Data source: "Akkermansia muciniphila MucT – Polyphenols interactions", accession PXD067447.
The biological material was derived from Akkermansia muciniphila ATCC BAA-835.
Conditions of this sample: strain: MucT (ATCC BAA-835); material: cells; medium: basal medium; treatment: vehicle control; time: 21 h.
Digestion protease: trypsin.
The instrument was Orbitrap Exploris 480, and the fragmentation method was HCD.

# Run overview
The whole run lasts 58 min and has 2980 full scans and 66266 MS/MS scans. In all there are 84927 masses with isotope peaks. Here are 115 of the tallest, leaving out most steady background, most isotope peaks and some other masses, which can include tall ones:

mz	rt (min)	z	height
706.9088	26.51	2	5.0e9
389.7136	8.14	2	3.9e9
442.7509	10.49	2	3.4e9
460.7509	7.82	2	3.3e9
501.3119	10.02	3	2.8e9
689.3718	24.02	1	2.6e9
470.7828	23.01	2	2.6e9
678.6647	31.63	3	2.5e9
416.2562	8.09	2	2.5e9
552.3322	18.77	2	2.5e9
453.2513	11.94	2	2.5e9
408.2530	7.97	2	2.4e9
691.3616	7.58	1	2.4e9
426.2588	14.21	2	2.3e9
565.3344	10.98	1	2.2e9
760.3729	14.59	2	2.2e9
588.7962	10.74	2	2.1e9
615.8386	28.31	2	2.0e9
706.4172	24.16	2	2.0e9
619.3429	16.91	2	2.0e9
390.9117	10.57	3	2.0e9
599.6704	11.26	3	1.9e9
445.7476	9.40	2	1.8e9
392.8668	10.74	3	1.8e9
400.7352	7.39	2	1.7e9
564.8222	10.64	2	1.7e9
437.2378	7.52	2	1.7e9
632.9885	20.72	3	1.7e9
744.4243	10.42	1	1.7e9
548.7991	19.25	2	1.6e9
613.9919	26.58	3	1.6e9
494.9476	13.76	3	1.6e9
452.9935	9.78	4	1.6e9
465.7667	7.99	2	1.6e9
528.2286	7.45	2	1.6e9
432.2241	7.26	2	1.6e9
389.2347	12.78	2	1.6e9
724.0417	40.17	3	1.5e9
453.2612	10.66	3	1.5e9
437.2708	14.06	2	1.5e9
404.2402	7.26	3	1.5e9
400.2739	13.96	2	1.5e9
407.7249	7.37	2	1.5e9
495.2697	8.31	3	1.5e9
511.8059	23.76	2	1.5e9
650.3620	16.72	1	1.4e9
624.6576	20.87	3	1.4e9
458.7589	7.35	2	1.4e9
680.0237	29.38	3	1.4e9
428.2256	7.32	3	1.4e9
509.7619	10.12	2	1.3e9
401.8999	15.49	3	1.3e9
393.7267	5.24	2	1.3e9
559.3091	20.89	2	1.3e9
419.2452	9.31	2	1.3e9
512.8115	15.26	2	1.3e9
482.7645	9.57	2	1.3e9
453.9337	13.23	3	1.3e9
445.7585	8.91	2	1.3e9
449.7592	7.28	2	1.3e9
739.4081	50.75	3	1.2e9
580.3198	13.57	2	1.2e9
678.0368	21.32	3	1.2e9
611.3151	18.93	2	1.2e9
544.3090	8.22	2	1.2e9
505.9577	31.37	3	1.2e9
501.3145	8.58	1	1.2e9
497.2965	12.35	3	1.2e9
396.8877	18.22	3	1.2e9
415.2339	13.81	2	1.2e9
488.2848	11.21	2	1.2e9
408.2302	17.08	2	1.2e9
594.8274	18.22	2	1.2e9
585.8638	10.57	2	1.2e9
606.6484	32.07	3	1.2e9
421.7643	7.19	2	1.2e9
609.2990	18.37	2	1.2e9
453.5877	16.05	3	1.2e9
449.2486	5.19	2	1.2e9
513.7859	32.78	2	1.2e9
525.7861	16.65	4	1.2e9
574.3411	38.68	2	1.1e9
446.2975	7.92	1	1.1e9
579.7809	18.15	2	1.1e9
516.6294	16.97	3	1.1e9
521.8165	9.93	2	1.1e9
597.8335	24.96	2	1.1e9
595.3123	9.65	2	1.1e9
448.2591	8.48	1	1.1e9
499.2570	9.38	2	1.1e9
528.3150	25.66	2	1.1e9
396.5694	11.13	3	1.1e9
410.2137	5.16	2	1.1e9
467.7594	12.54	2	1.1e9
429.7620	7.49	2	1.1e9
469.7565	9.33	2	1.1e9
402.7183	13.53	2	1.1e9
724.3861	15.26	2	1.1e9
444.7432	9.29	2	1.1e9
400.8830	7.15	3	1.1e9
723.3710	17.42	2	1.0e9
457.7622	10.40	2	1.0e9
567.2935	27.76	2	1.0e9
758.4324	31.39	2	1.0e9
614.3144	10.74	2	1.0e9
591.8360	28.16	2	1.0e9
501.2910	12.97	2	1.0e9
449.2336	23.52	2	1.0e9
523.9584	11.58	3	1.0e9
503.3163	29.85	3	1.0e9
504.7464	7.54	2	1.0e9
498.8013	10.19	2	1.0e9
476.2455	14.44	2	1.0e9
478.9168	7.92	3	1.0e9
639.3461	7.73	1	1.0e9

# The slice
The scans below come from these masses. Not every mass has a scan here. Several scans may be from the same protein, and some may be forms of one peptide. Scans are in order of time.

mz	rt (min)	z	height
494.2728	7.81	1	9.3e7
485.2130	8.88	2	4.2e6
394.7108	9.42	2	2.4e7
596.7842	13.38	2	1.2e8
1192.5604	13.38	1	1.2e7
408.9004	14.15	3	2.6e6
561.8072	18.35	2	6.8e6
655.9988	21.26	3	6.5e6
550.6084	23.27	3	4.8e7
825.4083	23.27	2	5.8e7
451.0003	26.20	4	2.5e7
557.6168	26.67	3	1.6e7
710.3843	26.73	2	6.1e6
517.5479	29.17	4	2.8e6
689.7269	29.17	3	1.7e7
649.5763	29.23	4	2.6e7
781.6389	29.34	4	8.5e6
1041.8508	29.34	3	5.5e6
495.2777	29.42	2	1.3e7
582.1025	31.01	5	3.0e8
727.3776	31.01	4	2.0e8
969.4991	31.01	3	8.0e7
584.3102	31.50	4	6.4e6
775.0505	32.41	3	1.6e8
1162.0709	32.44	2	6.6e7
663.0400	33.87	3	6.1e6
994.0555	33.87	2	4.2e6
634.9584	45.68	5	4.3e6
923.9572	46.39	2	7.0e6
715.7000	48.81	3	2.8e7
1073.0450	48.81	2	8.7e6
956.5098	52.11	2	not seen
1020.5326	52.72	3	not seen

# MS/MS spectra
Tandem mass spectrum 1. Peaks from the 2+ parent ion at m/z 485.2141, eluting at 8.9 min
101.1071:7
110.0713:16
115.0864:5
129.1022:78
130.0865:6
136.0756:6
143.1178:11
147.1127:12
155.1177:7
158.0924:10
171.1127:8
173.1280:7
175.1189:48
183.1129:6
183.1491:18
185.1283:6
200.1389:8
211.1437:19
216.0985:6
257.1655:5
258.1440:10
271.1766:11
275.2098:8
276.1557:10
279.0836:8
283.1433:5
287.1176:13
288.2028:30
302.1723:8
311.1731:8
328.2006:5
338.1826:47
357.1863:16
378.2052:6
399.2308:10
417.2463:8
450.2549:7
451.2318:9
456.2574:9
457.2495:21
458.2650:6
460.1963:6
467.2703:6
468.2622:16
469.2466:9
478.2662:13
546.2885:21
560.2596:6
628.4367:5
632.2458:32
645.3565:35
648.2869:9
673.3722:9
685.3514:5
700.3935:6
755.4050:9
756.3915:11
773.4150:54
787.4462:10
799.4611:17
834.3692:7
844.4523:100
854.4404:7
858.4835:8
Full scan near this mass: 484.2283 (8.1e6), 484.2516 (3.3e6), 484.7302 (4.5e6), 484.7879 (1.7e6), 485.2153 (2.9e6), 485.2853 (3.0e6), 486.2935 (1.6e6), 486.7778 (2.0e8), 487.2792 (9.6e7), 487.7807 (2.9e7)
Identified fragments: 175.12 (y1 +R); 338.18 (y2 +Y); 460.20 (b4); 632.25 (b6 +GD); 158.09 (y1-17); 136.08 (Imm-Y)
ID: RGMDGDYR
Confidence in the match: 90%
Protein: Arginine--tRNA ligase (argS, B2UPU8)

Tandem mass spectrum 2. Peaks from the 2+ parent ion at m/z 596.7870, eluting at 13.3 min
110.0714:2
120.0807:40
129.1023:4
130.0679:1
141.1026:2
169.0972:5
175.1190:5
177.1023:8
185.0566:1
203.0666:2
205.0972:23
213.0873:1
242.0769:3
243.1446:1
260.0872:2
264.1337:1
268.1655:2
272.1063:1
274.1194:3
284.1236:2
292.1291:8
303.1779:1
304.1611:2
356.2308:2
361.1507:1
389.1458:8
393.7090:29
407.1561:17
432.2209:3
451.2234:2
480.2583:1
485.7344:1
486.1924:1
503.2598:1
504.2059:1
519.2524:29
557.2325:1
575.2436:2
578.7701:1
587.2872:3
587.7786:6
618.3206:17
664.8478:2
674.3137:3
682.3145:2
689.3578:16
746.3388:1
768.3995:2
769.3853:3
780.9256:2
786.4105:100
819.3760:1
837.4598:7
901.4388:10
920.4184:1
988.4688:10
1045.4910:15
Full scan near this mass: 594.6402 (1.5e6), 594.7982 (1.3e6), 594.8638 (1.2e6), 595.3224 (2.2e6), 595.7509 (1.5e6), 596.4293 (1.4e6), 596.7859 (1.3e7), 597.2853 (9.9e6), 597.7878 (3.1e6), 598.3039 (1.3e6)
Identified fragments: 175.12 (y1 +R); 304.16 (y2 +E); 432.22 (y3 +Q); 519.25 (y4 +S); 618.32 (y5 +V); 689.36 (y6 +A); 786.41 (y7 +P); 393.71 (y7^2); 901.44 (y8 +D); 451.22 (y8^2); 988.47 (y9 +S); 1045.49 (y10 +G); 205.10 (b2 +FG); 292.13 (b3 +S); 407.16 (b4 +D); 504.21 (b5 +P); 575.24 (b6 +A); 674.31 (b7 +V); 768.40 (y7-18); 769.39 (y7-17); 485.73 (y9-18^2); 274.12 (b3-18); 389.15 (b4-18); 557.23 (b6-18); 177.10 (a2); 264.13 (a3); 587.78 (p-18^2); 141.10 (internal-PA-28); 169.10 (internal-PA); 185.06 (internal-SD-18); 203.07 (internal-SD); 213.09 (internal-DP); 242.08 (internal-GSD-18); 260.09 (internal-GSD); 268.17 (internal-PAV); 284.12 (internal-DPA); 120.08 (Imm-F)
ID: FGSDPAVSQER
Confidence in the match: 99%
Protein: Tetratricopeptide TPR_2 repeat protein (Amuc_0544, B2UP12)

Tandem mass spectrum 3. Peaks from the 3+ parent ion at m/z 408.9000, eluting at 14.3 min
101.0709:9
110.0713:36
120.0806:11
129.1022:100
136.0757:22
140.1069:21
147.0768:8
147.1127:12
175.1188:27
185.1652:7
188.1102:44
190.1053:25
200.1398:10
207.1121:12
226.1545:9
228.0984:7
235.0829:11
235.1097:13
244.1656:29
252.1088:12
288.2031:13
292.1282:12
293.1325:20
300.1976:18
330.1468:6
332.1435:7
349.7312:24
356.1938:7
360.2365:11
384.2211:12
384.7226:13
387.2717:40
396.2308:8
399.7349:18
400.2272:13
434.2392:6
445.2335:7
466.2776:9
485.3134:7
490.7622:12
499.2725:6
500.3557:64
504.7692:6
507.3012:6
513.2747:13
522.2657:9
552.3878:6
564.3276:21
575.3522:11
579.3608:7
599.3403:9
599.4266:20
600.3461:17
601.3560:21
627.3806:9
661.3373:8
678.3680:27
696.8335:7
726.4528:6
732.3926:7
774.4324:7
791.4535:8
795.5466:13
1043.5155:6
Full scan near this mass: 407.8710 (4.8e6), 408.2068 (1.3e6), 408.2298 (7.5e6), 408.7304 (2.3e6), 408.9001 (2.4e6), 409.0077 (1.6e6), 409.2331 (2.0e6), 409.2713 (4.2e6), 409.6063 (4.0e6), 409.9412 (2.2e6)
Identified fragments: -
ID: none found
Several fragments fit a peptide of similar m/z: SSKKPVVLVIR, 3+, precursor 409.27. Ions: 175.12 (y1); 288.20 (y2); 387.27 (y3); 500.36 (y4); 599.43 (y5); 627.38 (b6); 726.45 (b7); 795.55 (y7)

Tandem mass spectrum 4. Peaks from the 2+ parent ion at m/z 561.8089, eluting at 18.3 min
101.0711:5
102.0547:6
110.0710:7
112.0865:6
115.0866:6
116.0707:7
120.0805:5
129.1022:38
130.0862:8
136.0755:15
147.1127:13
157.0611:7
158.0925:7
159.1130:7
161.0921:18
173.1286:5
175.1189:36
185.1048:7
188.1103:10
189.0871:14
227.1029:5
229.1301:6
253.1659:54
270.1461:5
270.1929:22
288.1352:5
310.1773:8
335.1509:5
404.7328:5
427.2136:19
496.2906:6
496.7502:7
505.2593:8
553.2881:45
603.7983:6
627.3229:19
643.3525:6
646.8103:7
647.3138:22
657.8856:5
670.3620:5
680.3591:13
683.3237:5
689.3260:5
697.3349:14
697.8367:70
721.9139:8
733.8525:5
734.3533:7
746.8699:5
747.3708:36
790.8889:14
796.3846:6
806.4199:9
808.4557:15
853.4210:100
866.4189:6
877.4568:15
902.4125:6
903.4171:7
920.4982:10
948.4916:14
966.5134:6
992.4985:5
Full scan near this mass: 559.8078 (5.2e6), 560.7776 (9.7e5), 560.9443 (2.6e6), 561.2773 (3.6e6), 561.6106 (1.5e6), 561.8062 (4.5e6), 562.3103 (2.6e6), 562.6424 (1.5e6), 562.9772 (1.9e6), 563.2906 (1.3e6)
Identified fragments: 175.12 (y1 +R); 627.32 (y5); 853.42 (y7 +PE); 427.21 (y7^2); 505.26 (y8^2 +R); 270.19 (b2 +IR); 496.29 (b4 +PE); 643.35 (b5 +F); 806.42 (b6 +Y); 877.46 (b7 +A); 948.49 (b8 +A); 158.09 (y1-17); 229.13 (y2-17); 992.50 (y8-17); 496.75 (y8-17^2); 253.17 (b2-17); 920.50 (a8); 553.29 (p-17^2); 227.10 (internal-PE); 102.05 (Imm-E); 112.09 (Imm-R-17); 120.08 (Imm-F); 136.08 (Imm-Y)
ID: IRPEFYAAR
Confidence in the match: 99%
Protein: Arginine--tRNA ligase (argS, B2UPU8)

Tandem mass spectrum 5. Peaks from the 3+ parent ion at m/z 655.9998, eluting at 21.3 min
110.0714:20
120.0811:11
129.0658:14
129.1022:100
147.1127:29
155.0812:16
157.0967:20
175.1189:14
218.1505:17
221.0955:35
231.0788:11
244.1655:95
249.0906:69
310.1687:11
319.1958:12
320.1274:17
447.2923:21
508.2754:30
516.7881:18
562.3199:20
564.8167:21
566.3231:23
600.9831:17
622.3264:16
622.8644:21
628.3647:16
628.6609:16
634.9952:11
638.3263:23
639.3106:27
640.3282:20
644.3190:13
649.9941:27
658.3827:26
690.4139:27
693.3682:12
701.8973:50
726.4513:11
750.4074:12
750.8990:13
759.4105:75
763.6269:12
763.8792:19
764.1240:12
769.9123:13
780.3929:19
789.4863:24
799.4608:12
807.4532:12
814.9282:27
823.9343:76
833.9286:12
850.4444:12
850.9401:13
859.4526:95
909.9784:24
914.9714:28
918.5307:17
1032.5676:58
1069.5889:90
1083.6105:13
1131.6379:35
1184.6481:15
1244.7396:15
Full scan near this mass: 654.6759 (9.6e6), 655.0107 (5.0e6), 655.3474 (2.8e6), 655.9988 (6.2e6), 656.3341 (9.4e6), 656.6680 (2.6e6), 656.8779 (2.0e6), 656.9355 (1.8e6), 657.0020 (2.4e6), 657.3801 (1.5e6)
Identified fragments: 147.11 (y1 +K); 218.15 (y2 +A); 319.20 (y3 +T); 447.29 (y4 +K); 562.32 (y5 +D); 690.41 (y6 +K); 789.49 (y7 +V); 918.53 (y8 +E); 1032.57 (y9 +N); 516.79 (y9^2); 1131.64 (y10 +V); 566.32 (y10^2); 622.86 (y11^2 +L); 658.38 (y12^2 +A); 701.90 (y13^2 +S); 759.41 (y14^2 +D); 823.93 (y15^2 +E); 859.45 (y16^2 +A); 909.98 (y17^2 +T); 249.09 (b2 +M[+15.9949]T); 320.13 (b3 +A); 129.10 (y1-18); 508.28 (y9-17^2); 750.41 (y14-18^2); 750.90 (y14-17^2); 814.93 (y15-18^2); 850.44 (y16-18^2); 850.94 (y16-17^2); 231.08 (b2-18); 221.10 (a2); 649.99 (p-18^3)
ID: M[+15.9949]TAEDSALVNEVKDKTAK
Confidence in the match: 99%
Protein: Tetratricopeptide TPR_2 repeat protein (Amuc_0544, B2UP12)
Probably co-isolated: KTGNILVEVDPK, 2+, precursor 656.88. Ions: 244.17 (y2); 726.45 (b7); 799.46 (y7); 1069.59 (b10); 1083.61 (y10); 1184.65 (y11)

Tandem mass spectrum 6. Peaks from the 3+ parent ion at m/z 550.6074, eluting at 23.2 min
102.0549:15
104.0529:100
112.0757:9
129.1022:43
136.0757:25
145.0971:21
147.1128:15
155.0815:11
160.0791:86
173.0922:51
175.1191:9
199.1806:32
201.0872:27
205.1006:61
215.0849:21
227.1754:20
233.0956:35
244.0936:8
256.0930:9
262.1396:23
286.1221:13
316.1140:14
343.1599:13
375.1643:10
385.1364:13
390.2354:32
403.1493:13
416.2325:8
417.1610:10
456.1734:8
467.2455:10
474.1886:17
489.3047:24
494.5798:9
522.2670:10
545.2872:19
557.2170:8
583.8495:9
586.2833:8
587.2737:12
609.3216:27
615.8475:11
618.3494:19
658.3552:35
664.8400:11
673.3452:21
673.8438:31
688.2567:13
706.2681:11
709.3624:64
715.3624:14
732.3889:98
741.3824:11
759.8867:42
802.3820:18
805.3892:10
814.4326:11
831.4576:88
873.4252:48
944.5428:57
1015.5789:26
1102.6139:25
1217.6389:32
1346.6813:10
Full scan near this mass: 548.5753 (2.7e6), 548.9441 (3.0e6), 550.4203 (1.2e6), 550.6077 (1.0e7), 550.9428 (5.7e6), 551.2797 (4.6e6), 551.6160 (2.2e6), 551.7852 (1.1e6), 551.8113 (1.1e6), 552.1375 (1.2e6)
Identified fragments: 147.11 (y1 +K); 262.14 (y2 +D); 390.24 (y3 +K); 489.30 (y4 +V); 618.35 (y5 +E); 732.39 (y6 +N); 831.46 (y7 +V); 416.23 (y7^2); 944.54 (y8 +L); 1015.58 (y9 +A); 1102.61 (y10 +S); 1217.64 (y11 +D); 609.32 (y11^2); 1346.68 (y12 +E); 673.84 (y12^2); 709.36 (y13^2 +A); 759.89 (y14^2 +T); 233.10 (b2 +MT); 706.27 (b7); 129.10 (y1-18); 715.36 (y6-17); 814.43 (y7-17); 664.84 (y12-18^2); 215.08 (b2-18); 286.12 (b3-18); 688.26 (b7-18); 205.10 (a2); 145.10 (internal-TA-28); 155.08 (internal-TA-18); 173.09 (internal-TA); 201.09 (internal-AE); 244.09 (internal-NE); 316.11 (internal-AED); 343.16 (internal-VNE); 403.15 (internal-AEDS); 417.16 (internal-TAED); 102.05 (Imm-E); 104.05 (Imm-M)
ID: MTAEDSALVNEVKDK
Confidence in the match: 99%
Protein: Tetratricopeptide TPR_2 repeat protein (Amuc_0544, B2UP12)

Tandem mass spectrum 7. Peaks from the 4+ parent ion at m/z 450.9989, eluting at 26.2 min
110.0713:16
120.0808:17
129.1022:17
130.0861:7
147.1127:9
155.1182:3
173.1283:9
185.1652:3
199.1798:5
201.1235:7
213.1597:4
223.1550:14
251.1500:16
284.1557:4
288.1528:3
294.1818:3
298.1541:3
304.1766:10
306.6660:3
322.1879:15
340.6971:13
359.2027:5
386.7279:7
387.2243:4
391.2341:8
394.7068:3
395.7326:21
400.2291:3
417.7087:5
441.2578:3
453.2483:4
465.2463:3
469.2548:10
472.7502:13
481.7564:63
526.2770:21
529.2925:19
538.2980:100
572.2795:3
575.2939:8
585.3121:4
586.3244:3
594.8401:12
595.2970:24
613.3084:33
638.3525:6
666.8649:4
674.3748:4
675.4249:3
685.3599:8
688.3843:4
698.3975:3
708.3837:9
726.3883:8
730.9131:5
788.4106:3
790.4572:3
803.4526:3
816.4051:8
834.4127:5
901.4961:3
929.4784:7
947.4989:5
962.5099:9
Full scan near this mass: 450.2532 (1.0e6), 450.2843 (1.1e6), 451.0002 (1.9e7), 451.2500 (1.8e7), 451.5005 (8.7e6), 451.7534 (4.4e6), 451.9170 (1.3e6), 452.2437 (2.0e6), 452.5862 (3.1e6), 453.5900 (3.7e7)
Identified fragments: 147.11 (y1 +K); 294.18 (y2 +F); 391.23 (y3 +P); 675.42 (y5 +RK); 790.46 (y6 +D); 395.73 (y6^2); 453.25 (y7^2 +D); 962.51 (y8 +G); 481.76 (y8^2); 538.30 (y9^2 +L); 359.20 (y9^3); 594.84 (y10^2 +I); 638.35 (y11^2 +S); 666.86 (y12^2 +G); 251.15 (b2 +HI); 322.19 (b3 +A); 469.25 (b4 +F); 526.28 (b5 +G); 613.31 (b6 +S); 726.39 (b7 +I); 129.10 (y1-18); 130.09 (y1-17); 386.73 (y6-18^2); 472.75 (y8-18^2); 529.29 (y9-18^2); 586.32 (y10-17^2); 304.18 (b3-18); 595.30 (b6-18); 298.15 (b6-18^2); 708.38 (b7-18); 223.16 (a2); 441.26 (a4); 585.31 (a6); 698.40 (a7); 173.13 (internal-SI-28); 201.12 (internal-SI); 400.23 (internal-DRK); 110.07 (Imm-H); 120.08 (Imm-F)
ID: HIAFGSILGDDRKPFK
Confidence in the match: 99%
Protein: Arginine--tRNA ligase (argS, B2UPU8)

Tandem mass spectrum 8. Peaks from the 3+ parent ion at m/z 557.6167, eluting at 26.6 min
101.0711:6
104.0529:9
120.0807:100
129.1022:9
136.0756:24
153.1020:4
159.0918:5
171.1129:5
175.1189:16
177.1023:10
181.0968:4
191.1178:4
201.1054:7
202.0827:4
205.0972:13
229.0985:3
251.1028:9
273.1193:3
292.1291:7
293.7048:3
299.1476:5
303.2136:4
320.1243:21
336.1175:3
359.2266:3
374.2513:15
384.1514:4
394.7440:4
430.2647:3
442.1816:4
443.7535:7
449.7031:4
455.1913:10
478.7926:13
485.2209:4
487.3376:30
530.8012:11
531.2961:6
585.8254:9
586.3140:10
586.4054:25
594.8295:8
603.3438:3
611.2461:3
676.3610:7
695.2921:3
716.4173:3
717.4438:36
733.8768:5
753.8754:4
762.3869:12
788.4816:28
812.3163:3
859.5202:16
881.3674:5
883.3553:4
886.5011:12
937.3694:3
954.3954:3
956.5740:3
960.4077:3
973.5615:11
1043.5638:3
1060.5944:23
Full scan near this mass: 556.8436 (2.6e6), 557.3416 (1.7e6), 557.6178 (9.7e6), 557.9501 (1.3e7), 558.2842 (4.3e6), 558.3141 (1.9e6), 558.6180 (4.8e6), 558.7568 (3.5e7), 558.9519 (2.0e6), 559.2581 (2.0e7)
Identified fragments: 175.12 (y1 +R); 303.21 (y2 +K); 374.25 (y3 +A); 487.34 (y4 +L); 586.41 (y5 +V); 293.70 (y5^2); 717.44 (y6 +M); 359.23 (y6^2); 788.48 (y7 +A); 394.74 (y7^2); 859.52 (y8 +A); 430.26 (y8^2); 973.56 (y9 +N); 1060.59 (y10 +S); 530.80 (y10^2); 594.83 (y11^2 +Q); 676.36 (y12^2 +Y); 733.88 (y13^2 +D); 762.39 (y14^2 +G); 205.10 (b2 +FG); 320.12 (b3 +D); 611.25 (b5 +YQ); 812.32 (b7 +SN); 883.36 (b8 +A); 954.40 (b9 +A); 1043.56 (y10-17); 585.83 (y11-18^2); 586.31 (y11-17^2); 753.88 (y14-17^2); 937.37 (b9-17); 177.10 (a2); 292.13 (a3); 202.08 (internal-SN); 273.12 (internal-SNA); 336.12 (internal-GDY); 101.07 (Imm-Q); 104.05 (Imm-M); 120.08 (Imm-F); 136.08 (Imm-Y)
ID: FGDYQSNAAMVLAKR
Confidence in the match: 99%
Protein: Arginine--tRNA ligase (argS, B2UPU8)

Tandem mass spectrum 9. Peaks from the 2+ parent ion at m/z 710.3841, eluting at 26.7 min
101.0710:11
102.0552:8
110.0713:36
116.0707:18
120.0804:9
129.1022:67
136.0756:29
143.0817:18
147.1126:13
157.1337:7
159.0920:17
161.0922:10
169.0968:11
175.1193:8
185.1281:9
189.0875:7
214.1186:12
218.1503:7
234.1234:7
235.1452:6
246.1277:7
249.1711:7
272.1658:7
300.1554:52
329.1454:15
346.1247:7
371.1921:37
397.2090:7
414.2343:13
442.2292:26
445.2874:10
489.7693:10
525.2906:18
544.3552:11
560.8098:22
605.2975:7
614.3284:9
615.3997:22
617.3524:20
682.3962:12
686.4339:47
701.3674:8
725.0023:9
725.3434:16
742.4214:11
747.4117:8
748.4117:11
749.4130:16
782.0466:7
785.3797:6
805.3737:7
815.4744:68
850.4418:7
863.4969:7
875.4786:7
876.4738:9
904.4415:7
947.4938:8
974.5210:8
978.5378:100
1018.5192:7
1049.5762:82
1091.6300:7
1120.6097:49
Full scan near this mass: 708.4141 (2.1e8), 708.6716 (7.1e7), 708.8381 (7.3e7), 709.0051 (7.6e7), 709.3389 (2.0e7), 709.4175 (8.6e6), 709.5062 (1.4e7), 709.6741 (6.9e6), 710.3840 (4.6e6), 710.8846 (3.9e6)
Identified fragments: 147.11 (y1 +K); 218.15 (y2 +A); 445.29 (y4 +RA); 544.36 (y5 +V); 615.40 (y6 +A); 686.43 (y7 +A); 815.47 (y8 +E); 978.54 (y9 +Y); 489.77 (y9^2); 1049.58 (y10 +A); 525.29 (y10^2); 1120.61 (y11 +A); 560.81 (y11^2); 617.35 (y12^2 +I); 300.16 (b3 +ADI); 371.19 (b4 +A); 442.23 (b5 +A); 605.30 (b6 +Y); 805.37 (b8 +EA); 129.10 (y1-18); 414.23 (a5); 143.08 (internal-AA); 157.13 (internal-IA-28); 185.13 (internal-IA); 102.06 (Imm-E); 136.08 (Imm-Y)
ID: ADIAAYEAAVRAAK
Confidence in the match: 90%
Could also be: ADIAAYEAAIRGAK (5%)
More than one peptide fits the precursor and some of the fragments.
Protein: Tetratricopeptide TPR_2 repeat protein (Amuc_0544, B2UP12)

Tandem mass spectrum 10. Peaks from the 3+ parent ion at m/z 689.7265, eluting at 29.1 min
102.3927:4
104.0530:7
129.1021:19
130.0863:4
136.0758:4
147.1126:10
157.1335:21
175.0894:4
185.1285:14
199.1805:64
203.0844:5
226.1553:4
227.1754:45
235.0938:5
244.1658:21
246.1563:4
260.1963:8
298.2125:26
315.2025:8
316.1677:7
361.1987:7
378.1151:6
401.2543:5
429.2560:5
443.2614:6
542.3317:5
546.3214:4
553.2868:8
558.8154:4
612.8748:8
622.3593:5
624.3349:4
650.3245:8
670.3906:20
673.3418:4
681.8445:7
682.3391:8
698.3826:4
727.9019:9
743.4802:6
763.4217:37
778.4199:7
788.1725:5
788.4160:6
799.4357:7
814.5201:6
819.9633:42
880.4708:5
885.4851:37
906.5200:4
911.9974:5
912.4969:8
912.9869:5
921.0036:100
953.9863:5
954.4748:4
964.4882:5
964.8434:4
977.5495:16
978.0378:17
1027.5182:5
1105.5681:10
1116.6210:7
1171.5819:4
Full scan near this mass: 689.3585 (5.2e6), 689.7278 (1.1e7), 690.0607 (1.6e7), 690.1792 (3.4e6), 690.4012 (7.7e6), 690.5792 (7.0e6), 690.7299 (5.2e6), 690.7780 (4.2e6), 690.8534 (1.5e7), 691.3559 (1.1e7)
Identified fragments: 147.11 (y1 +K); 244.17 (y2 +P); 315.20 (y3 +A); 443.26 (y4 +Q); 612.87 (y11^2); 670.39 (y12^2 +D); 727.90 (y13^2 +D); 819.96 (y15^2 +LA); 885.49 (y16^2 +M); 921.00 (y17^2 +A); 977.55 (y18^2 +L); 227.18 (b2 +LL); 298.21 (b3 +A); 429.26 (b4 +M); 542.33 (b5 +L); 763.42 (b14^2); 912.50 (b17^2 +VQA); 129.10 (y1-18); 130.09 (y1-17); 226.16 (y2-18); 912.00 (y17-18^2); 199.18 (a2); 157.13 (internal-LA-28); 175.09 (internal-AM-28); 185.13 (internal-LA); 203.08 (internal-AM); 316.17 (internal-LAM); 104.05 (Imm-M)
ID: LLAMLADDRLGVEKVQAPK
Confidence in the match: 99%
Protein: Arginine--tRNA ligase (argS, B2UPU8)

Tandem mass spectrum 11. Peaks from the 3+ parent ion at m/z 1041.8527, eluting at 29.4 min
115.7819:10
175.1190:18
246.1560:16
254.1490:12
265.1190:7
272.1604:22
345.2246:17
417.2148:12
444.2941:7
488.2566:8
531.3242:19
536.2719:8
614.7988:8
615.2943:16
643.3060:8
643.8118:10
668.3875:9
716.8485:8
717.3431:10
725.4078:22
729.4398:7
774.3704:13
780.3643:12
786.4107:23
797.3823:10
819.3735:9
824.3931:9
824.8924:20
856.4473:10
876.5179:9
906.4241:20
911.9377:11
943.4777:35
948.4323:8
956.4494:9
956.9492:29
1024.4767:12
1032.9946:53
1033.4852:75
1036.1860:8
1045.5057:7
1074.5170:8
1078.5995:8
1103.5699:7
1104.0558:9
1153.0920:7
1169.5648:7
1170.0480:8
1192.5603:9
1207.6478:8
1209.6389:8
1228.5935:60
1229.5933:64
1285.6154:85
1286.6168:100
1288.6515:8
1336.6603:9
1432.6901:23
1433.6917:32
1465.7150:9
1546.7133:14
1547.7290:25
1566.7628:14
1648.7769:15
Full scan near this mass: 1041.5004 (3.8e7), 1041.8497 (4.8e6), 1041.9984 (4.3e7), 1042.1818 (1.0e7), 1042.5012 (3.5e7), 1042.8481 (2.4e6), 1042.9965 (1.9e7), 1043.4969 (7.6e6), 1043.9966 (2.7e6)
Identified fragments: 175.12 (y1 +R); 786.41 (y7); 1192.56 (y11); 1153.09 (y21^2); 1209.64 (y22^2 +L); 1169.56 (b22^2)
ID: MTAEDSALVNEVKDKTAKFGSDPAVSQER
Confidence in the match: 90%
Protein: Tetratricopeptide TPR_2 repeat protein (Amuc_0544, B2UP12)
Probably co-isolated: GITYTNFGPGMSMGHSVVAR, 2+, precursor 1041.50. Ions: 246.16 (y2); 272.16 (b3); 345.22 (y3); 444.29 (y4); 531.32 (y5); 536.27 (b5); 668.39 (y6); 725.41 (y7); 797.38 (b7); 856.45 (y8); 943.48 (y9); 1074.52 (y10); 1228.59 (y12); 1285.62 (y13); 1432.69 (y14)

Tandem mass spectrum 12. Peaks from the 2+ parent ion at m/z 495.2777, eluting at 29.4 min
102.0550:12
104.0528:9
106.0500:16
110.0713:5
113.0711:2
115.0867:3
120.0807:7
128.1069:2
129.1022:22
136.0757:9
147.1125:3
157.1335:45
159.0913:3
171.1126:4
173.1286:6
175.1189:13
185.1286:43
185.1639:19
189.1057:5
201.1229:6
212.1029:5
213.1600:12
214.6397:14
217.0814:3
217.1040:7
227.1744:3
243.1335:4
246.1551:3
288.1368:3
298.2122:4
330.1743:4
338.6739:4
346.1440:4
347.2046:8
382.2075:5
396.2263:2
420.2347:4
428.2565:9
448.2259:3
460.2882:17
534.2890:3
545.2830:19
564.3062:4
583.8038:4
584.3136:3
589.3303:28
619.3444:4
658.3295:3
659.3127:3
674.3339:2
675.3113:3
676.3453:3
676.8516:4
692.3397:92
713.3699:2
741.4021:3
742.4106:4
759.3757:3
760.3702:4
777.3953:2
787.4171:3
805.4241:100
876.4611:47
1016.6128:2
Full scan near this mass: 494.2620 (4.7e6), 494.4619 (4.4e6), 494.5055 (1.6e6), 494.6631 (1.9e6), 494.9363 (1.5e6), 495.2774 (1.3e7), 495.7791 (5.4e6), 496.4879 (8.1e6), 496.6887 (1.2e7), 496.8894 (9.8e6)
Identified fragments: 175.12 (y1 +R); 246.16 (y2 +A); 347.20 (y3 +T); 460.29 (y4 +L); 589.33 (y5 +E); 692.34 (y6 +C); 805.42 (y7 +L); 876.46 (y8 +A); 185.13 (b2 +LA); 298.21 (b3 +L); 330.17 (y3-17); 674.33 (y6-18); 675.31 (y6-17); 787.42 (y7-18); 157.13 (a2); 243.13 (internal-EL); 288.14 (internal-ALC); 346.14 (internal-LCE); 102.06 (Imm-E)
ID: LALCELTAR
Confidence in the match: 99%
Protein: Arginine--tRNA ligase (argS, B2UPU8)

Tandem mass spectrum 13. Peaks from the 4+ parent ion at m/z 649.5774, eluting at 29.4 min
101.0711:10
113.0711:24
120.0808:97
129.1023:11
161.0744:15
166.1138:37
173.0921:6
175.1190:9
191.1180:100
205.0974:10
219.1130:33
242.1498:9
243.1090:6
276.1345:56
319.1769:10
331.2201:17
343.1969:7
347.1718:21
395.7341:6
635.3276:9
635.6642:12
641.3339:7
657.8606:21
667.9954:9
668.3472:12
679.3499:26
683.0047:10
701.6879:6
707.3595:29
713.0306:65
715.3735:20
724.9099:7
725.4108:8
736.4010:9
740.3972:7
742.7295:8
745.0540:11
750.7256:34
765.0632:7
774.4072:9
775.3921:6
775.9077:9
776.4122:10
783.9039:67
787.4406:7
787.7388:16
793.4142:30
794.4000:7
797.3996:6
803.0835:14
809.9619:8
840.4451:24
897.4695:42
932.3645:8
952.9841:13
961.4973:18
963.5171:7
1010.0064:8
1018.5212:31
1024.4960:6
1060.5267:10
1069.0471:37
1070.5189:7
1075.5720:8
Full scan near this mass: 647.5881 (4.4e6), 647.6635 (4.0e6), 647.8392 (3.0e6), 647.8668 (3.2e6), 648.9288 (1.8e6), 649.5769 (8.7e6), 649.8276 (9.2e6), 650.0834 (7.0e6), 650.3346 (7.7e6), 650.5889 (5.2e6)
Identified fragments: 395.73 (y6^2); 1075.57 (y9 +LGD); 740.40 (y13^2); 775.91 (y14^2 +A); 803.08 (y21^3); 932.36 (b8); 129.10 (y1-18); 657.86 (y12-18^2); 161.07 (a2); 120.08 (Imm-F); 776.41 (y14^2 M+1)
ID: GMDGDYRHIAFGSILGDDRKPFK
Confidence in the match: 90%
Protein: Arginine--tRNA ligase (argS, B2UPU8)

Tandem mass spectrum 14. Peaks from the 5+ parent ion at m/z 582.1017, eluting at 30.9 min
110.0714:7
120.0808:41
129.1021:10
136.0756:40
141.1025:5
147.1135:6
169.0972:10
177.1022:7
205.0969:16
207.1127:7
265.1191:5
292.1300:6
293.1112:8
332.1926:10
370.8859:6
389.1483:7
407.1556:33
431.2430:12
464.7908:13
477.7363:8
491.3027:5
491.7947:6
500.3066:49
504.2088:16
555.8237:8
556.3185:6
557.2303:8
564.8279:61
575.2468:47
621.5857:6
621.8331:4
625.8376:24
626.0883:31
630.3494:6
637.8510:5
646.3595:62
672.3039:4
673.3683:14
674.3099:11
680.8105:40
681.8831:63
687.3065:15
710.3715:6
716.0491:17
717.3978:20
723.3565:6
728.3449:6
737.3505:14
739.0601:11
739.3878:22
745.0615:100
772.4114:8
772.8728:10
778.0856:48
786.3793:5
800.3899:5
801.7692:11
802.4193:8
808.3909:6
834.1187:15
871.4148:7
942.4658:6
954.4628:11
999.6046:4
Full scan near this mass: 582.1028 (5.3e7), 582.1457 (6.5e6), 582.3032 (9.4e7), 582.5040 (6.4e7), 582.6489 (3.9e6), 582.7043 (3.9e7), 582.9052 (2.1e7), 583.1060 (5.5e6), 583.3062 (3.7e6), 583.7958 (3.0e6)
Compared with scan 2, this peptide measures about 1713.91 Da heavier. Shared peaks include scan 2's b2, b3, b4, b5, b6 and b7.
Identified fragments: 147.11 (y1 +K); 332.19 (y3 +GQ); 464.79 (y9^2); 999.60 (y10 +A); 500.31 (y10^2); 564.83 (y11^2 +E); 646.36 (y12^2 +Y); 431.24 (y12^3); 681.88 (y13^2 +A); 717.40 (y14^2 +A); 630.35 (y18^3); 673.37 (y19^3 +E); 716.05 (y20^3 +Q); 745.06 (y21^3 +S); 778.09 (y22^3 +V); 801.77 (y23^3 +A); 834.12 (y24^3 +P); 205.10 (b2 +FG); 292.13 (b3 +S); 407.16 (b4 +D); 504.21 (b5 +P); 575.25 (b6 +A); 674.31 (b7 +V); 680.81 (b13^2); 737.35 (b14^2 +I); 772.87 (b15^2 +A); 808.39 (b16^2 +A); 129.10 (y1-18); 491.79 (y10-17^2); 555.82 (y11-18^2); 556.32 (y11-17^2); 637.85 (y12-17^2); 389.15 (b4-18); 557.23 (b6-18); 672.30 (b13-17^2); 728.34 (b14-18^2); 177.10 (a2); 141.10 (internal-PA-28); 169.10 (internal-PA); 265.12 (internal-YE-28); 293.11 (internal-YE); 120.08 (Imm-F); 136.08 (Imm-Y)
ID: FGSDPAVSQERADIAAYEAAVRAAKGQK
Confidence in the match: 99%
Protein: Tetratricopeptide TPR_2 repeat protein (Amuc_0544, B2UP12)

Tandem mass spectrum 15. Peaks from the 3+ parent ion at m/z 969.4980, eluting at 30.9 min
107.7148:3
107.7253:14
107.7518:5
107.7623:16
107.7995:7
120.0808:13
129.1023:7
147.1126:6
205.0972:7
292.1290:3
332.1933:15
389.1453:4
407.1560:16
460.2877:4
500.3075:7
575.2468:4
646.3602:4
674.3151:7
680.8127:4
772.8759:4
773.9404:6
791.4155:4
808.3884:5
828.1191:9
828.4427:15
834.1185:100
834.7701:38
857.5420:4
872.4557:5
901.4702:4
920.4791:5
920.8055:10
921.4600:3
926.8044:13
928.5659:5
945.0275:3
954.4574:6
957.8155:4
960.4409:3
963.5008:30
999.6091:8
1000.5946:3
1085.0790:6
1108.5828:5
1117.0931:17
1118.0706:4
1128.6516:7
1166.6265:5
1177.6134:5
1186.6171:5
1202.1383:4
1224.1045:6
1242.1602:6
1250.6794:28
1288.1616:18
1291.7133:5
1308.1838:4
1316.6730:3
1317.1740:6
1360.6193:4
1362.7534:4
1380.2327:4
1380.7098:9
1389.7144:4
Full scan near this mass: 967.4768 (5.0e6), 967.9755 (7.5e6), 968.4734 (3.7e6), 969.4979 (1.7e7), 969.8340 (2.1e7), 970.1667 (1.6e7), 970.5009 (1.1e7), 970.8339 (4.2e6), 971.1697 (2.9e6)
Same neutral mass as scan 14, in a different charge state and at about the same time. Shared peaks include scan 14's b13^2, b15^2, b16^2, y1, y3, y10, y10^2 and y12^2.
Identified fragments: 147.11 (y1 +K); 332.19 (y3 +GQ); 460.29 (y4 +K); 857.54 (y8); 928.57 (y9 +A); 999.61 (y10 +A); 500.31 (y10^2); 1128.65 (y11 +E); 1291.71 (y12 +Y); 646.36 (y12^2); 1362.75 (y13 +A); 773.94 (y15^2 +IA); 945.03 (y18^2 +RAD); 1117.09 (y21^2 +SQE); 1166.63 (y22^2 +V); 1202.14 (y23^2 +A); 1250.68 (y24^2 +P); 1308.18 (y25^2 +D); 872.46 (y25^3); 901.47 (y26^3 +S); 920.48 (y27^3 +G); 205.10 (b2 +FG); 292.13 (b3 +S); 407.16 (b4 +D); 575.25 (b6 +PA); 674.32 (b7 +V); 1360.62 (b13); 680.81 (b13^2); 772.88 (b15^2 +IA); 808.39 (b16^2 +A); 954.46 (b18^2 +YE); 1224.10 (b24^2); 1288.16 (b25^2 +K); 1316.67 (b26^2 +G); 1380.71 (b27^2 +Q); 129.10 (y1-18); 1108.58 (y21-17^2); 1242.16 (y24-17^2); 389.15 (b4-18); 963.50 (p-18^3); 120.08 (Imm-F); 920.81 (y27^3 M+1); 1317.17 (b26^2 M+1)
ID: FGSDPAVSQERADIAAYEAAVRAAKGQK
Confidence in the match: 99%
Protein: Tetratricopeptide TPR_2 repeat protein (Amuc_0544, B2UP12)

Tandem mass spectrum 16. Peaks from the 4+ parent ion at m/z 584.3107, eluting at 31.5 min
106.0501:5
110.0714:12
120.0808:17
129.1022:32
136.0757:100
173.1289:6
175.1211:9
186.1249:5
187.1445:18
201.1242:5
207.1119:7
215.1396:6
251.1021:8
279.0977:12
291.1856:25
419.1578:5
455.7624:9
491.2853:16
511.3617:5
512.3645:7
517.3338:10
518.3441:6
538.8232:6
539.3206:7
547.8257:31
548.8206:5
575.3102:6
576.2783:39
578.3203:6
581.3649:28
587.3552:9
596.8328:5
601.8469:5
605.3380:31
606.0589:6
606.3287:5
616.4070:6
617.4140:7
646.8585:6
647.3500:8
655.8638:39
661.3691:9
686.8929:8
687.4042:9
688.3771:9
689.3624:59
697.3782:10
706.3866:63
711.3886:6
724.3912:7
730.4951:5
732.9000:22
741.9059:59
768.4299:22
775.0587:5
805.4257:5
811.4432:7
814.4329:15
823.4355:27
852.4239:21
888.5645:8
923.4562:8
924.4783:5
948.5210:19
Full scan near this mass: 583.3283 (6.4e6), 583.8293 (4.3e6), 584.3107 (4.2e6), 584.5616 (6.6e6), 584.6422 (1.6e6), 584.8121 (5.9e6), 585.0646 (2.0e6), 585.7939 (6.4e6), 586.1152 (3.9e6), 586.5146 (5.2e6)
Identified fragments: 175.12 (y1 +R); 581.36 (y4 +HRI); 291.19 (y4^2); 455.76 (y7^2 +TLD); 491.29 (y8^2 +A); 547.83 (y9^2 +L); 605.34 (y10^2 +D); 655.86 (y11^2 +T); 706.39 (y12^2 +T); 741.91 (y13^2 +A); 823.44 (y14^2 +Y); 576.28 (b6); 689.36 (b7 +L); 852.42 (b8 +Y); 923.46 (b9 +A); 538.82 (y9-18^2); 596.83 (y10-17^2); 646.86 (y11-18^2); 647.35 (y11-17^2); 697.38 (y12-18^2); 732.90 (y13-18^2); 814.43 (y14-18^2); 661.37 (a7); 187.14 (internal-TL-28); 215.14 (internal-TL); 110.07 (Imm-H); 120.08 (Imm-F); 136.08 (Imm-Y); 539.32 (y9-18^2 M+1)
ID: KADGGFLYATTDLATLDHRIR
Confidence in the match: 99%
Protein: Arginine--tRNA ligase (argS, B2UPU8)

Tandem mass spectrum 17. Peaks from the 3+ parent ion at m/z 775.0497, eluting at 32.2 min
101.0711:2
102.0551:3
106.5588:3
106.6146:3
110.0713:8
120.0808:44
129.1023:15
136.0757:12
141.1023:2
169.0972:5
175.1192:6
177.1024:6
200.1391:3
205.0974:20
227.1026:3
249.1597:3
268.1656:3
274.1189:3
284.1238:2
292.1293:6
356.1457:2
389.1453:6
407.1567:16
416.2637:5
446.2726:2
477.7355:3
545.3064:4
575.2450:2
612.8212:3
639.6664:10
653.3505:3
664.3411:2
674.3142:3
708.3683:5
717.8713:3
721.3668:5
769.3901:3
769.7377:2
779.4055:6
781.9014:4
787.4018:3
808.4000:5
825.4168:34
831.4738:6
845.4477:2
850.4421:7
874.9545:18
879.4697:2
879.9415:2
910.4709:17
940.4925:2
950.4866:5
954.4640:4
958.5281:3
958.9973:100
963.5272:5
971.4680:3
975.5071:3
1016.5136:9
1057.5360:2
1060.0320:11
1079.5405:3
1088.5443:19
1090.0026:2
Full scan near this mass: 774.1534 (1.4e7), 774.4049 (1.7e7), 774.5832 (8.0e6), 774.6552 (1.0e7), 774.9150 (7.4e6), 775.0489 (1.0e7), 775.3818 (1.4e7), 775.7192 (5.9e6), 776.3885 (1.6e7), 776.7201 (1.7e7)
Against scan 14, the neutral mass is about 583.34 Da lighter. Recurring here: scan 14's b2, b3, b4, b6 and b7. Shifted by that mass: scan 14's y10 to 416.26 (y4 here).
Identified fragments: 175.12 (y1 +R); 416.26 (y4 +AAV); 545.31 (y5 +E); 708.37 (y6 +Y); 779.41 (y7 +A); 850.44 (y8 +A); 963.53 (y9 +I); 653.35 (y12^2 +RAD); 717.87 (y13^2 +E); 781.90 (y14^2 +Q); 825.42 (y15^2 +S); 874.95 (y16^2 +V); 910.47 (y17^2 +A); 959.00 (y18^2 +P); 1016.51 (y19^2 +D); 1060.03 (y20^2 +S); 1088.54 (y21^2 +G); 205.10 (b2 +FG); 292.13 (b3 +S); 407.16 (b4 +D); 575.25 (b6 +PA); 674.31 (b7 +V); 950.49 (y18-17^2); 1079.54 (y21-18^2); 274.12 (b3-18); 389.15 (b4-18); 177.10 (a2); 141.10 (internal-PA-28); 169.10 (internal-PA); 268.17 (internal-PAV); 284.12 (internal-DPA); 101.07 (Imm-Q); 102.06 (Imm-E); 120.08 (Imm-F); 136.08 (Imm-Y)
ID: FGSDPAVSQERADIAAYEAAVR
Confidence in the match: 99%
Protein: Tetratricopeptide TPR_2 repeat protein (Amuc_0544, B2UP12)

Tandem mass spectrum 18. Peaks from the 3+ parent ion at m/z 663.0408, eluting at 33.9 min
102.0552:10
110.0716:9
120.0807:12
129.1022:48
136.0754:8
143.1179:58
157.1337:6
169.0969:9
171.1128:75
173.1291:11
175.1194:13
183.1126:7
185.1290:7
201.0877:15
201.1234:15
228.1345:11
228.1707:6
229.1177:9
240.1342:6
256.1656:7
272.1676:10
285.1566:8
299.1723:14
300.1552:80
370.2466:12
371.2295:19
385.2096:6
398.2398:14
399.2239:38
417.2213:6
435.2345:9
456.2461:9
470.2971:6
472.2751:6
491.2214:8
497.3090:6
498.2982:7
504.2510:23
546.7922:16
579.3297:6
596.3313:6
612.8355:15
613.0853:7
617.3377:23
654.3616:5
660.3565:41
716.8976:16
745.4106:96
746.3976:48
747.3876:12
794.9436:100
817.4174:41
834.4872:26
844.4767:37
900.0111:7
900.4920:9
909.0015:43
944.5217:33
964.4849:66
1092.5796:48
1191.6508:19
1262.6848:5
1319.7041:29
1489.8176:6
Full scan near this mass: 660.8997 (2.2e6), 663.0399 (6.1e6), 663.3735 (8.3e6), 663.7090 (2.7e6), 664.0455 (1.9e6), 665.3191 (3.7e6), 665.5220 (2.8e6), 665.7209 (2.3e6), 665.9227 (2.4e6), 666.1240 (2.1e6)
Identified fragments: 175.12 (y1 +R); 417.22 (y3 +QN); 504.25 (y4 +S); 617.34 (y5 +L); 817.42 (y7 +AE); 964.48 (y8 +F); 1092.58 (y9 +K); 546.79 (y9^2); 1191.65 (y10 +V); 596.33 (y10^2); 1262.68 (y11 +A); 1319.70 (y12 +G); 660.36 (y12^2); 716.90 (y13^2 +I); 1489.82 (y14 +G); 745.41 (y14^2); 794.94 (y15^2 +V); 844.48 (y16^2 +V); 909.00 (y17^2 +E); 944.52 (y18^2 +A); 171.11 (b2 +VA); 300.16 (b3 +E); 399.22 (b4 +V); 498.30 (b5 +V); 900.49 (y17-17^2); 143.12 (a2); 371.23 (a4); 470.30 (a5); 173.13 (internal-LS-28); 183.11 (internal-LS-18); 201.09 (internal-AE); 201.12 (internal-LS); 228.13 (internal-GIG); 228.17 (internal-VK); 229.12 (internal-EV); 256.17 (internal-VVG); 299.17 (internal-GIGA); 385.21 (internal-EVVG); 102.06 (Imm-E); 120.08 (Imm-F)
ID: VAEVVGIGAVKFAELSQNR
Confidence in the match: 99%
Protein: Arginine--tRNA ligase (argS, B2UPU8)

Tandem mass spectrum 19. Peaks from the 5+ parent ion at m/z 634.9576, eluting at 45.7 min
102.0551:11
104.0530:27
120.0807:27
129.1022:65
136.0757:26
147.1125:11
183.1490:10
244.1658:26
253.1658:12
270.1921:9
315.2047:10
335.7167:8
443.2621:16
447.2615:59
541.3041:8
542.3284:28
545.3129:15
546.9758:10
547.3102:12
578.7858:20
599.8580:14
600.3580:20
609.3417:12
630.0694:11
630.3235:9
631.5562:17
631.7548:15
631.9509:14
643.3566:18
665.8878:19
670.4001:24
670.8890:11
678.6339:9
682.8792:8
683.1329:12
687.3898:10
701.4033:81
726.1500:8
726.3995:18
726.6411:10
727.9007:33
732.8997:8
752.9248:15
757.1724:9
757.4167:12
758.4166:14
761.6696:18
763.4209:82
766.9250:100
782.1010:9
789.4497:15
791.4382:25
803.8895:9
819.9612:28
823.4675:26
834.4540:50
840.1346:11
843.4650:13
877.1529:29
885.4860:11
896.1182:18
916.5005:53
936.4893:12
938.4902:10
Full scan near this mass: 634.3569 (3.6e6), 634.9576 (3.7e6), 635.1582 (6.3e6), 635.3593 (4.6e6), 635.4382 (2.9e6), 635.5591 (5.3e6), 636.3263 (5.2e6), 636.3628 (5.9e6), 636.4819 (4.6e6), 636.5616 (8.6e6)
Against scan 10, the neutral mass is about 1103.59 Da heavier. Recurring here: scan 10's y1, y2, y3, y4, y12^2, y13^2, y15^2 and y16^2.
Identified fragments: 147.11 (y1 +K); 244.17 (y2 +P); 315.20 (y3 +A); 443.26 (y4 +Q); 542.33 (y5 +V); 335.72 (y6^2 +K); 670.40 (y12^2); 447.26 (y12^3); 727.90 (y13^2 +D); 763.42 (y14^2 +A); 819.96 (y15^2 +L); 546.98 (y15^3); 885.49 (y16^2 +M); 843.47 (y23^3); 270.19 (b2 +IR); 643.36 (b5 +PEF); 609.34 (b10^2); 665.89 (b11^2 +L); 701.40 (b12^2 +A); 766.93 (b13^2 +M); 823.47 (b14^2 +L); 916.50 (b16^2 +AD); 758.42 (b20^3); 791.44 (b21^3 +V); 834.45 (b22^3 +E); 877.15 (b23^3 +K); 129.10 (y1-18); 253.17 (b2-17); 631.56 (p-17^5); 102.06 (Imm-E); 104.05 (Imm-M); 120.08 (Imm-F); 136.08 (Imm-Y); 547.31 (y15^3 M+1); 631.75 (p-17^5 M+1); 631.95 (p-17^5 M+2)
ID: IRPEFYAARLLAMLADDRLGVEKVQAPK
Confidence in the match: 99%
Protein: Arginine--tRNA ligase (argS, B2UPU8)

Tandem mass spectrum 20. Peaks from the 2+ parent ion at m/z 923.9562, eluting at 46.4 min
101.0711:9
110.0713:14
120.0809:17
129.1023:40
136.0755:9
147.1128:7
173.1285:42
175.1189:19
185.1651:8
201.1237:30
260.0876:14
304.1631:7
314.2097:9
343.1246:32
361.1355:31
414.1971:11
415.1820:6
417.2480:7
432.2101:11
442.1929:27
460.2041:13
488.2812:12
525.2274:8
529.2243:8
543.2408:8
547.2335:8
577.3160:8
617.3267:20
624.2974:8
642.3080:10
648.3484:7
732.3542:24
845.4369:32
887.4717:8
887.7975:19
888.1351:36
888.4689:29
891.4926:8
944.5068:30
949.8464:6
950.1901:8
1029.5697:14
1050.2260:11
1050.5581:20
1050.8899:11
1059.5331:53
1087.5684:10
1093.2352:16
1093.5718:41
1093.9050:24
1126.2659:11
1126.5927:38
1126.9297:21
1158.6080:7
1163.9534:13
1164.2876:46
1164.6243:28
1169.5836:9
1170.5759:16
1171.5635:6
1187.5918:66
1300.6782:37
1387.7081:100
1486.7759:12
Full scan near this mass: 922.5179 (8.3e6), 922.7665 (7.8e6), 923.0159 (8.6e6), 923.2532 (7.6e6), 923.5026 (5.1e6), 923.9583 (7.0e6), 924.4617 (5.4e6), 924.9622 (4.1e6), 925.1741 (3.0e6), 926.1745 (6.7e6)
Identified fragments: 175.12 (y1 +R); 304.16 (y2 +E); 417.25 (y3 +I); 488.28 (y4 +A); 617.33 (y5 +E); 732.35 (y6 +D); 845.44 (y7 +L); 944.51 (y8 +V); 1059.53 (y9 +D); 1187.59 (y10 +Q); 1300.68 (y11 +L); 1387.71 (y12 +S); 1486.78 (y13 +V); 260.09 (b3 +SGD); 361.14 (b4 +T); 460.20 (b5 +V); 547.23 (b6 +S); 1169.58 (y10-18); 1170.58 (y10-17); 343.12 (b4-18); 442.19 (b5-18); 529.22 (b6-18); 642.31 (b7-18); 432.21 (a5); 173.13 (internal-TV-28); 201.12 (internal-TV); 101.07 (Imm-Q)
ID: SGDTVSLQDVLDEAIER
Confidence in the match: 99%
Protein: Arginine--tRNA ligase (argS, B2UPU8)

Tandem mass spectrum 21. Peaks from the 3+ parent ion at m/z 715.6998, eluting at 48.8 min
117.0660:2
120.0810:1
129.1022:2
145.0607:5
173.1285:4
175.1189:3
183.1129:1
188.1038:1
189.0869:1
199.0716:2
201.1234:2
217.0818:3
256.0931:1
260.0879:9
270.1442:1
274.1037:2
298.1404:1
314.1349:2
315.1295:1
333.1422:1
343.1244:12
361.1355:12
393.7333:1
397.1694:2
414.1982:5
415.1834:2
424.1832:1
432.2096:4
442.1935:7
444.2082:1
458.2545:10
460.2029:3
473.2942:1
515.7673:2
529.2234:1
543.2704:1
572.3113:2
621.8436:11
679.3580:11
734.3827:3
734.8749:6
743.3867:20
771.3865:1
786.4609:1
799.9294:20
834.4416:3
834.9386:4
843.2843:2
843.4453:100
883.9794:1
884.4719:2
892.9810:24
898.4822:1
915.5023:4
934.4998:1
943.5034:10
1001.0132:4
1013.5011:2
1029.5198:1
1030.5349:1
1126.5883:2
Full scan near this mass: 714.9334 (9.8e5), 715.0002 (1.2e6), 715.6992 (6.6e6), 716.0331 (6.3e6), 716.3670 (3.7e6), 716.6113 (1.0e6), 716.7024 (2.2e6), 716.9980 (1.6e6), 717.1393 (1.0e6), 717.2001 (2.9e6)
Against scan 20, the neutral mass is about 298.18 Da heavier. Shared peaks include that scan's b3, b4, b5 and y1. Shifted by that mass: scan 20's y4 to 786.46 (y7 here), y5 to 915.50 (y8 here), y6 to 1030.53 (y9 here).
Identified fragments: 175.12 (y1 +R); 473.29 (y4 +RAA); 786.46 (y7 +AIE); 393.73 (y7^2); 915.50 (y8 +E); 458.25 (y8^2); 1030.53 (y9 +D); 515.77 (y9^2); 572.31 (y10^2 +L); 621.84 (y11^2 +V); 679.36 (y12^2 +D); 743.39 (y13^2 +Q); 799.93 (y14^2 +L); 843.45 (y15^2 +S); 892.98 (y16^2 +V); 943.50 (y17^2 +T); 1001.01 (y18^2 +D); 1029.52 (y19^2 +G); 145.06 (b2 +SG); 260.09 (b3 +D); 361.14 (b4 +T); 460.20 (b5 +V); 898.48 (y8-17); 1013.50 (y9-17); 1126.59 (y10-17); 734.38 (y13-18^2); 734.87 (y13-17^2); 834.44 (y15-18^2); 834.94 (y15-17^2); 883.98 (y16-18^2); 884.47 (y16-17^2); 934.50 (y17-18^2); 343.12 (b4-18); 442.19 (b5-18); 529.22 (b6-18); 117.07 (a2); 333.14 (a4); 432.21 (a5); 173.13 (internal-TV-28); 183.11 (internal-TV-18); 189.09 (internal-DT-28); 199.07 (internal-DT-18); 201.12 (internal-TV); 217.08 (internal-DT); 256.09 (internal-GDT-18); 274.10 (internal-GDT); 444.21 (internal-SLQD)
ID: SGDTVSLQDVLDEAIERAAR
Confidence in the match: 99%
Protein: Arginine--tRNA ligase (argS, B2UPU8)

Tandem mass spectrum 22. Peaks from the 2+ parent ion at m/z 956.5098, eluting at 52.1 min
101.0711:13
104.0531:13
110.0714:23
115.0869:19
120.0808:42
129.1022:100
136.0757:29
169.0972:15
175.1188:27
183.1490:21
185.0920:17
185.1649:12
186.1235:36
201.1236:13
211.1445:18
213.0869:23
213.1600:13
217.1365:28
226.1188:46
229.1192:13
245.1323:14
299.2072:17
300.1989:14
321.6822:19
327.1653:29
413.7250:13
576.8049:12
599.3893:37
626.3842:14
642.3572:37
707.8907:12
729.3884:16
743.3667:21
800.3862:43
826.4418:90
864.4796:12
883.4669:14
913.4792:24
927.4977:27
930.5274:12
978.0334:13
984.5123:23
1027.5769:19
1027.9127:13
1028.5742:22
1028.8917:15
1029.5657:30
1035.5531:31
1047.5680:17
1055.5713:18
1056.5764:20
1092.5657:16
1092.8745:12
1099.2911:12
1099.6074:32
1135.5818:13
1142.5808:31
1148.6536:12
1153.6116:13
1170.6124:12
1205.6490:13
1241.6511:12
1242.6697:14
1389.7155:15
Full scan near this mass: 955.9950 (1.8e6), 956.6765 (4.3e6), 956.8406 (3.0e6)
Identified fragments: -
ID: unassigned

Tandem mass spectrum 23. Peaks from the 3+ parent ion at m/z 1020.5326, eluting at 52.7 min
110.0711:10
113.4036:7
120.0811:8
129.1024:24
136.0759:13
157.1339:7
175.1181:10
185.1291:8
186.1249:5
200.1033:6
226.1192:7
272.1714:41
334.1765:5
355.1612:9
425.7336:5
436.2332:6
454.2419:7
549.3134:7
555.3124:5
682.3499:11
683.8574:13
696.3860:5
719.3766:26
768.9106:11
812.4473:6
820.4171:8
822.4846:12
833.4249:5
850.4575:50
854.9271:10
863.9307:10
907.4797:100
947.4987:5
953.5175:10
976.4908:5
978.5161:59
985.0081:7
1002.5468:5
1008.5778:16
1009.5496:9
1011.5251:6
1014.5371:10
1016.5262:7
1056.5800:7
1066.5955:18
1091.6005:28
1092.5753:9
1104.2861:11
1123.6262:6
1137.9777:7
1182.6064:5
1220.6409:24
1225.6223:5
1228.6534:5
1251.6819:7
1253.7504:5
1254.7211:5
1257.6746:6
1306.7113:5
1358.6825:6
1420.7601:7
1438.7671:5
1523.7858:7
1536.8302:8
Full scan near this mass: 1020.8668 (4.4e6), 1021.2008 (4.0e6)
Identified fragments: 175.12 (y1 +R); 436.23 (y3 +NF); 549.31 (y4 +I); 696.39 (y5 +F); 850.46 (y7 +PG); 425.73 (y7^2); 907.48 (y8 +G); 454.24 (y8^2); 978.52 (y9 +A); 1091.60 (y10 +I); 1220.64 (y11 +E); 1420.76 (y13 +SL); 1523.79 (y14 +C); 185.13 (b2 +AL); 953.52 (b9); 1066.60 (b10 +I); 1123.63 (b11 +G); 1251.68 (b12 +Q); 683.86 (b13^2 +D); 719.38 (b14^2 +A); 1536.83 (b15 +V); 768.91 (b15^2); 820.42 (b16^2 +C); 863.93 (b17^2 +S); 985.01 (b19^2 +LE); 1182.61 (b24^2); 833.42 (y7-17); 854.93 (b17-18^2); 976.49 (b19-17^2); 157.13 (a2); 1014.54 (p-18^3); 200.10 (internal-AQ); 226.12 (internal-AGP); 120.08 (Imm-F)
ID: ALAQQVADRIGQDAVCSLEIAGPGFINFR
Confidence in the match: 99%
Protein: Arginine--tRNA ligase (argS, B2UPU8)
Probably co-isolated: ALADLAKEPVPQEVIDLYGGAPLSFGIDYVIPKPIDPR, 4+, precursor 1020.05. Ions: 272.17 (y2); 555.31 (b6); 812.45 (b8); 822.48 (y7); 1008.58 (b10)

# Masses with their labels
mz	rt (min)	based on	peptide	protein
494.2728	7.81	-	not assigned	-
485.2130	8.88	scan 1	RGMDGDYR	argS
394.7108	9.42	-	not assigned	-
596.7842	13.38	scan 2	FGSDPAVSQER	Tetratricopeptide TPR_2 repeat protein (B2UP12)
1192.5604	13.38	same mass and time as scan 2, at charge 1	FGSDPAVSQER	Tetratricopeptide TPR_2 repeat protein (B2UP12)
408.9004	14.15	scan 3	not assigned	-
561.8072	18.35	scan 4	IRPEFYAAR	argS
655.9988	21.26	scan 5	M[+15.9949]TAEDSALVNEVKDKTAK	Tetratricopeptide TPR_2 repeat protein (B2UP12)
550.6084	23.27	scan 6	MTAEDSALVNEVKDK	Tetratricopeptide TPR_2 repeat protein (B2UP12)
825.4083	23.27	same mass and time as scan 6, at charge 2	MTAEDSALVNEVKDK	Tetratricopeptide TPR_2 repeat protein (B2UP12)
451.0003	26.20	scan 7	HIAFGSILGDDRKPFK	argS
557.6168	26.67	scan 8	FGDYQSNAAMVLAKR	argS
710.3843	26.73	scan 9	ADIAAYEAAVRAAK	Tetratricopeptide TPR_2 repeat protein (B2UP12)
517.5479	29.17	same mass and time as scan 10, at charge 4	LLAMLADDRLGVEKVQAPK	argS
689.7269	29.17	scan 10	LLAMLADDRLGVEKVQAPK	argS
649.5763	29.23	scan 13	GMDGDYRHIAFGSILGDDRKPFK	argS
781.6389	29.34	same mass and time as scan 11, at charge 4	MTAEDSALVNEVKDKTAKFGSDPAVSQER	Tetratricopeptide TPR_2 repeat protein (B2UP12)
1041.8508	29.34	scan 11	MTAEDSALVNEVKDKTAKFGSDPAVSQER	Tetratricopeptide TPR_2 repeat protein (B2UP12)
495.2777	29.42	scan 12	LALCELTAR	argS
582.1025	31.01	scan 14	FGSDPAVSQERADIAAYEAAVRAAKGQK	Tetratricopeptide TPR_2 repeat protein (B2UP12)
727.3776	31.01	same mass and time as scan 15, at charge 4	FGSDPAVSQERADIAAYEAAVRAAKGQK	Tetratricopeptide TPR_2 repeat protein (B2UP12)
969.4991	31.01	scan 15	FGSDPAVSQERADIAAYEAAVRAAKGQK	Tetratricopeptide TPR_2 repeat protein (B2UP12)
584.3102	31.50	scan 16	KADGGFLYATTDLATLDHRIR	argS
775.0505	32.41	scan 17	FGSDPAVSQERADIAAYEAAVR	Tetratricopeptide TPR_2 repeat protein (B2UP12)
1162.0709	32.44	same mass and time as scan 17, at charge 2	FGSDPAVSQERADIAAYEAAVR	Tetratricopeptide TPR_2 repeat protein (B2UP12)
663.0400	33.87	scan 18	VAEVVGIGAVKFAELSQNR	argS
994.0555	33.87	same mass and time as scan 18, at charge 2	VAEVVGIGAVKFAELSQNR	argS
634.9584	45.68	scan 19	IRPEFYAARLLAMLADDRLGVEKVQAPK	argS
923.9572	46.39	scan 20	SGDTVSLQDVLDEAIER	argS
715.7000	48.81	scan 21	SGDTVSLQDVLDEAIERAAR	argS
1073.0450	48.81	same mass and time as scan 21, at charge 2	SGDTVSLQDVLDEAIERAAR	argS
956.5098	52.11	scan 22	not assigned	-
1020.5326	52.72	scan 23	ALAQQVADRIGQDAVCSLEIAGPGFINFR	argS

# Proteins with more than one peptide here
- Scans 1, 4, 7, 8, 10, 12, 13, 16, 18, 19, 20, 21 and 23: 13 peptides of Arginine--tRNA ligase (argS, B2UPU8). These scans cover residues 39-53, 60-116, 319-339, 368-391, 394-413, 430-448 and 560-568 of its 585 residues.
- Scans 2, 5, 6, 9, 11, 14, 15 and 17: 7 peptides of Tetratricopeptide TPR_2 repeat protein (Amuc_0544, B2UP12). These scans cover residues 1032-1077 of its 1077 residues.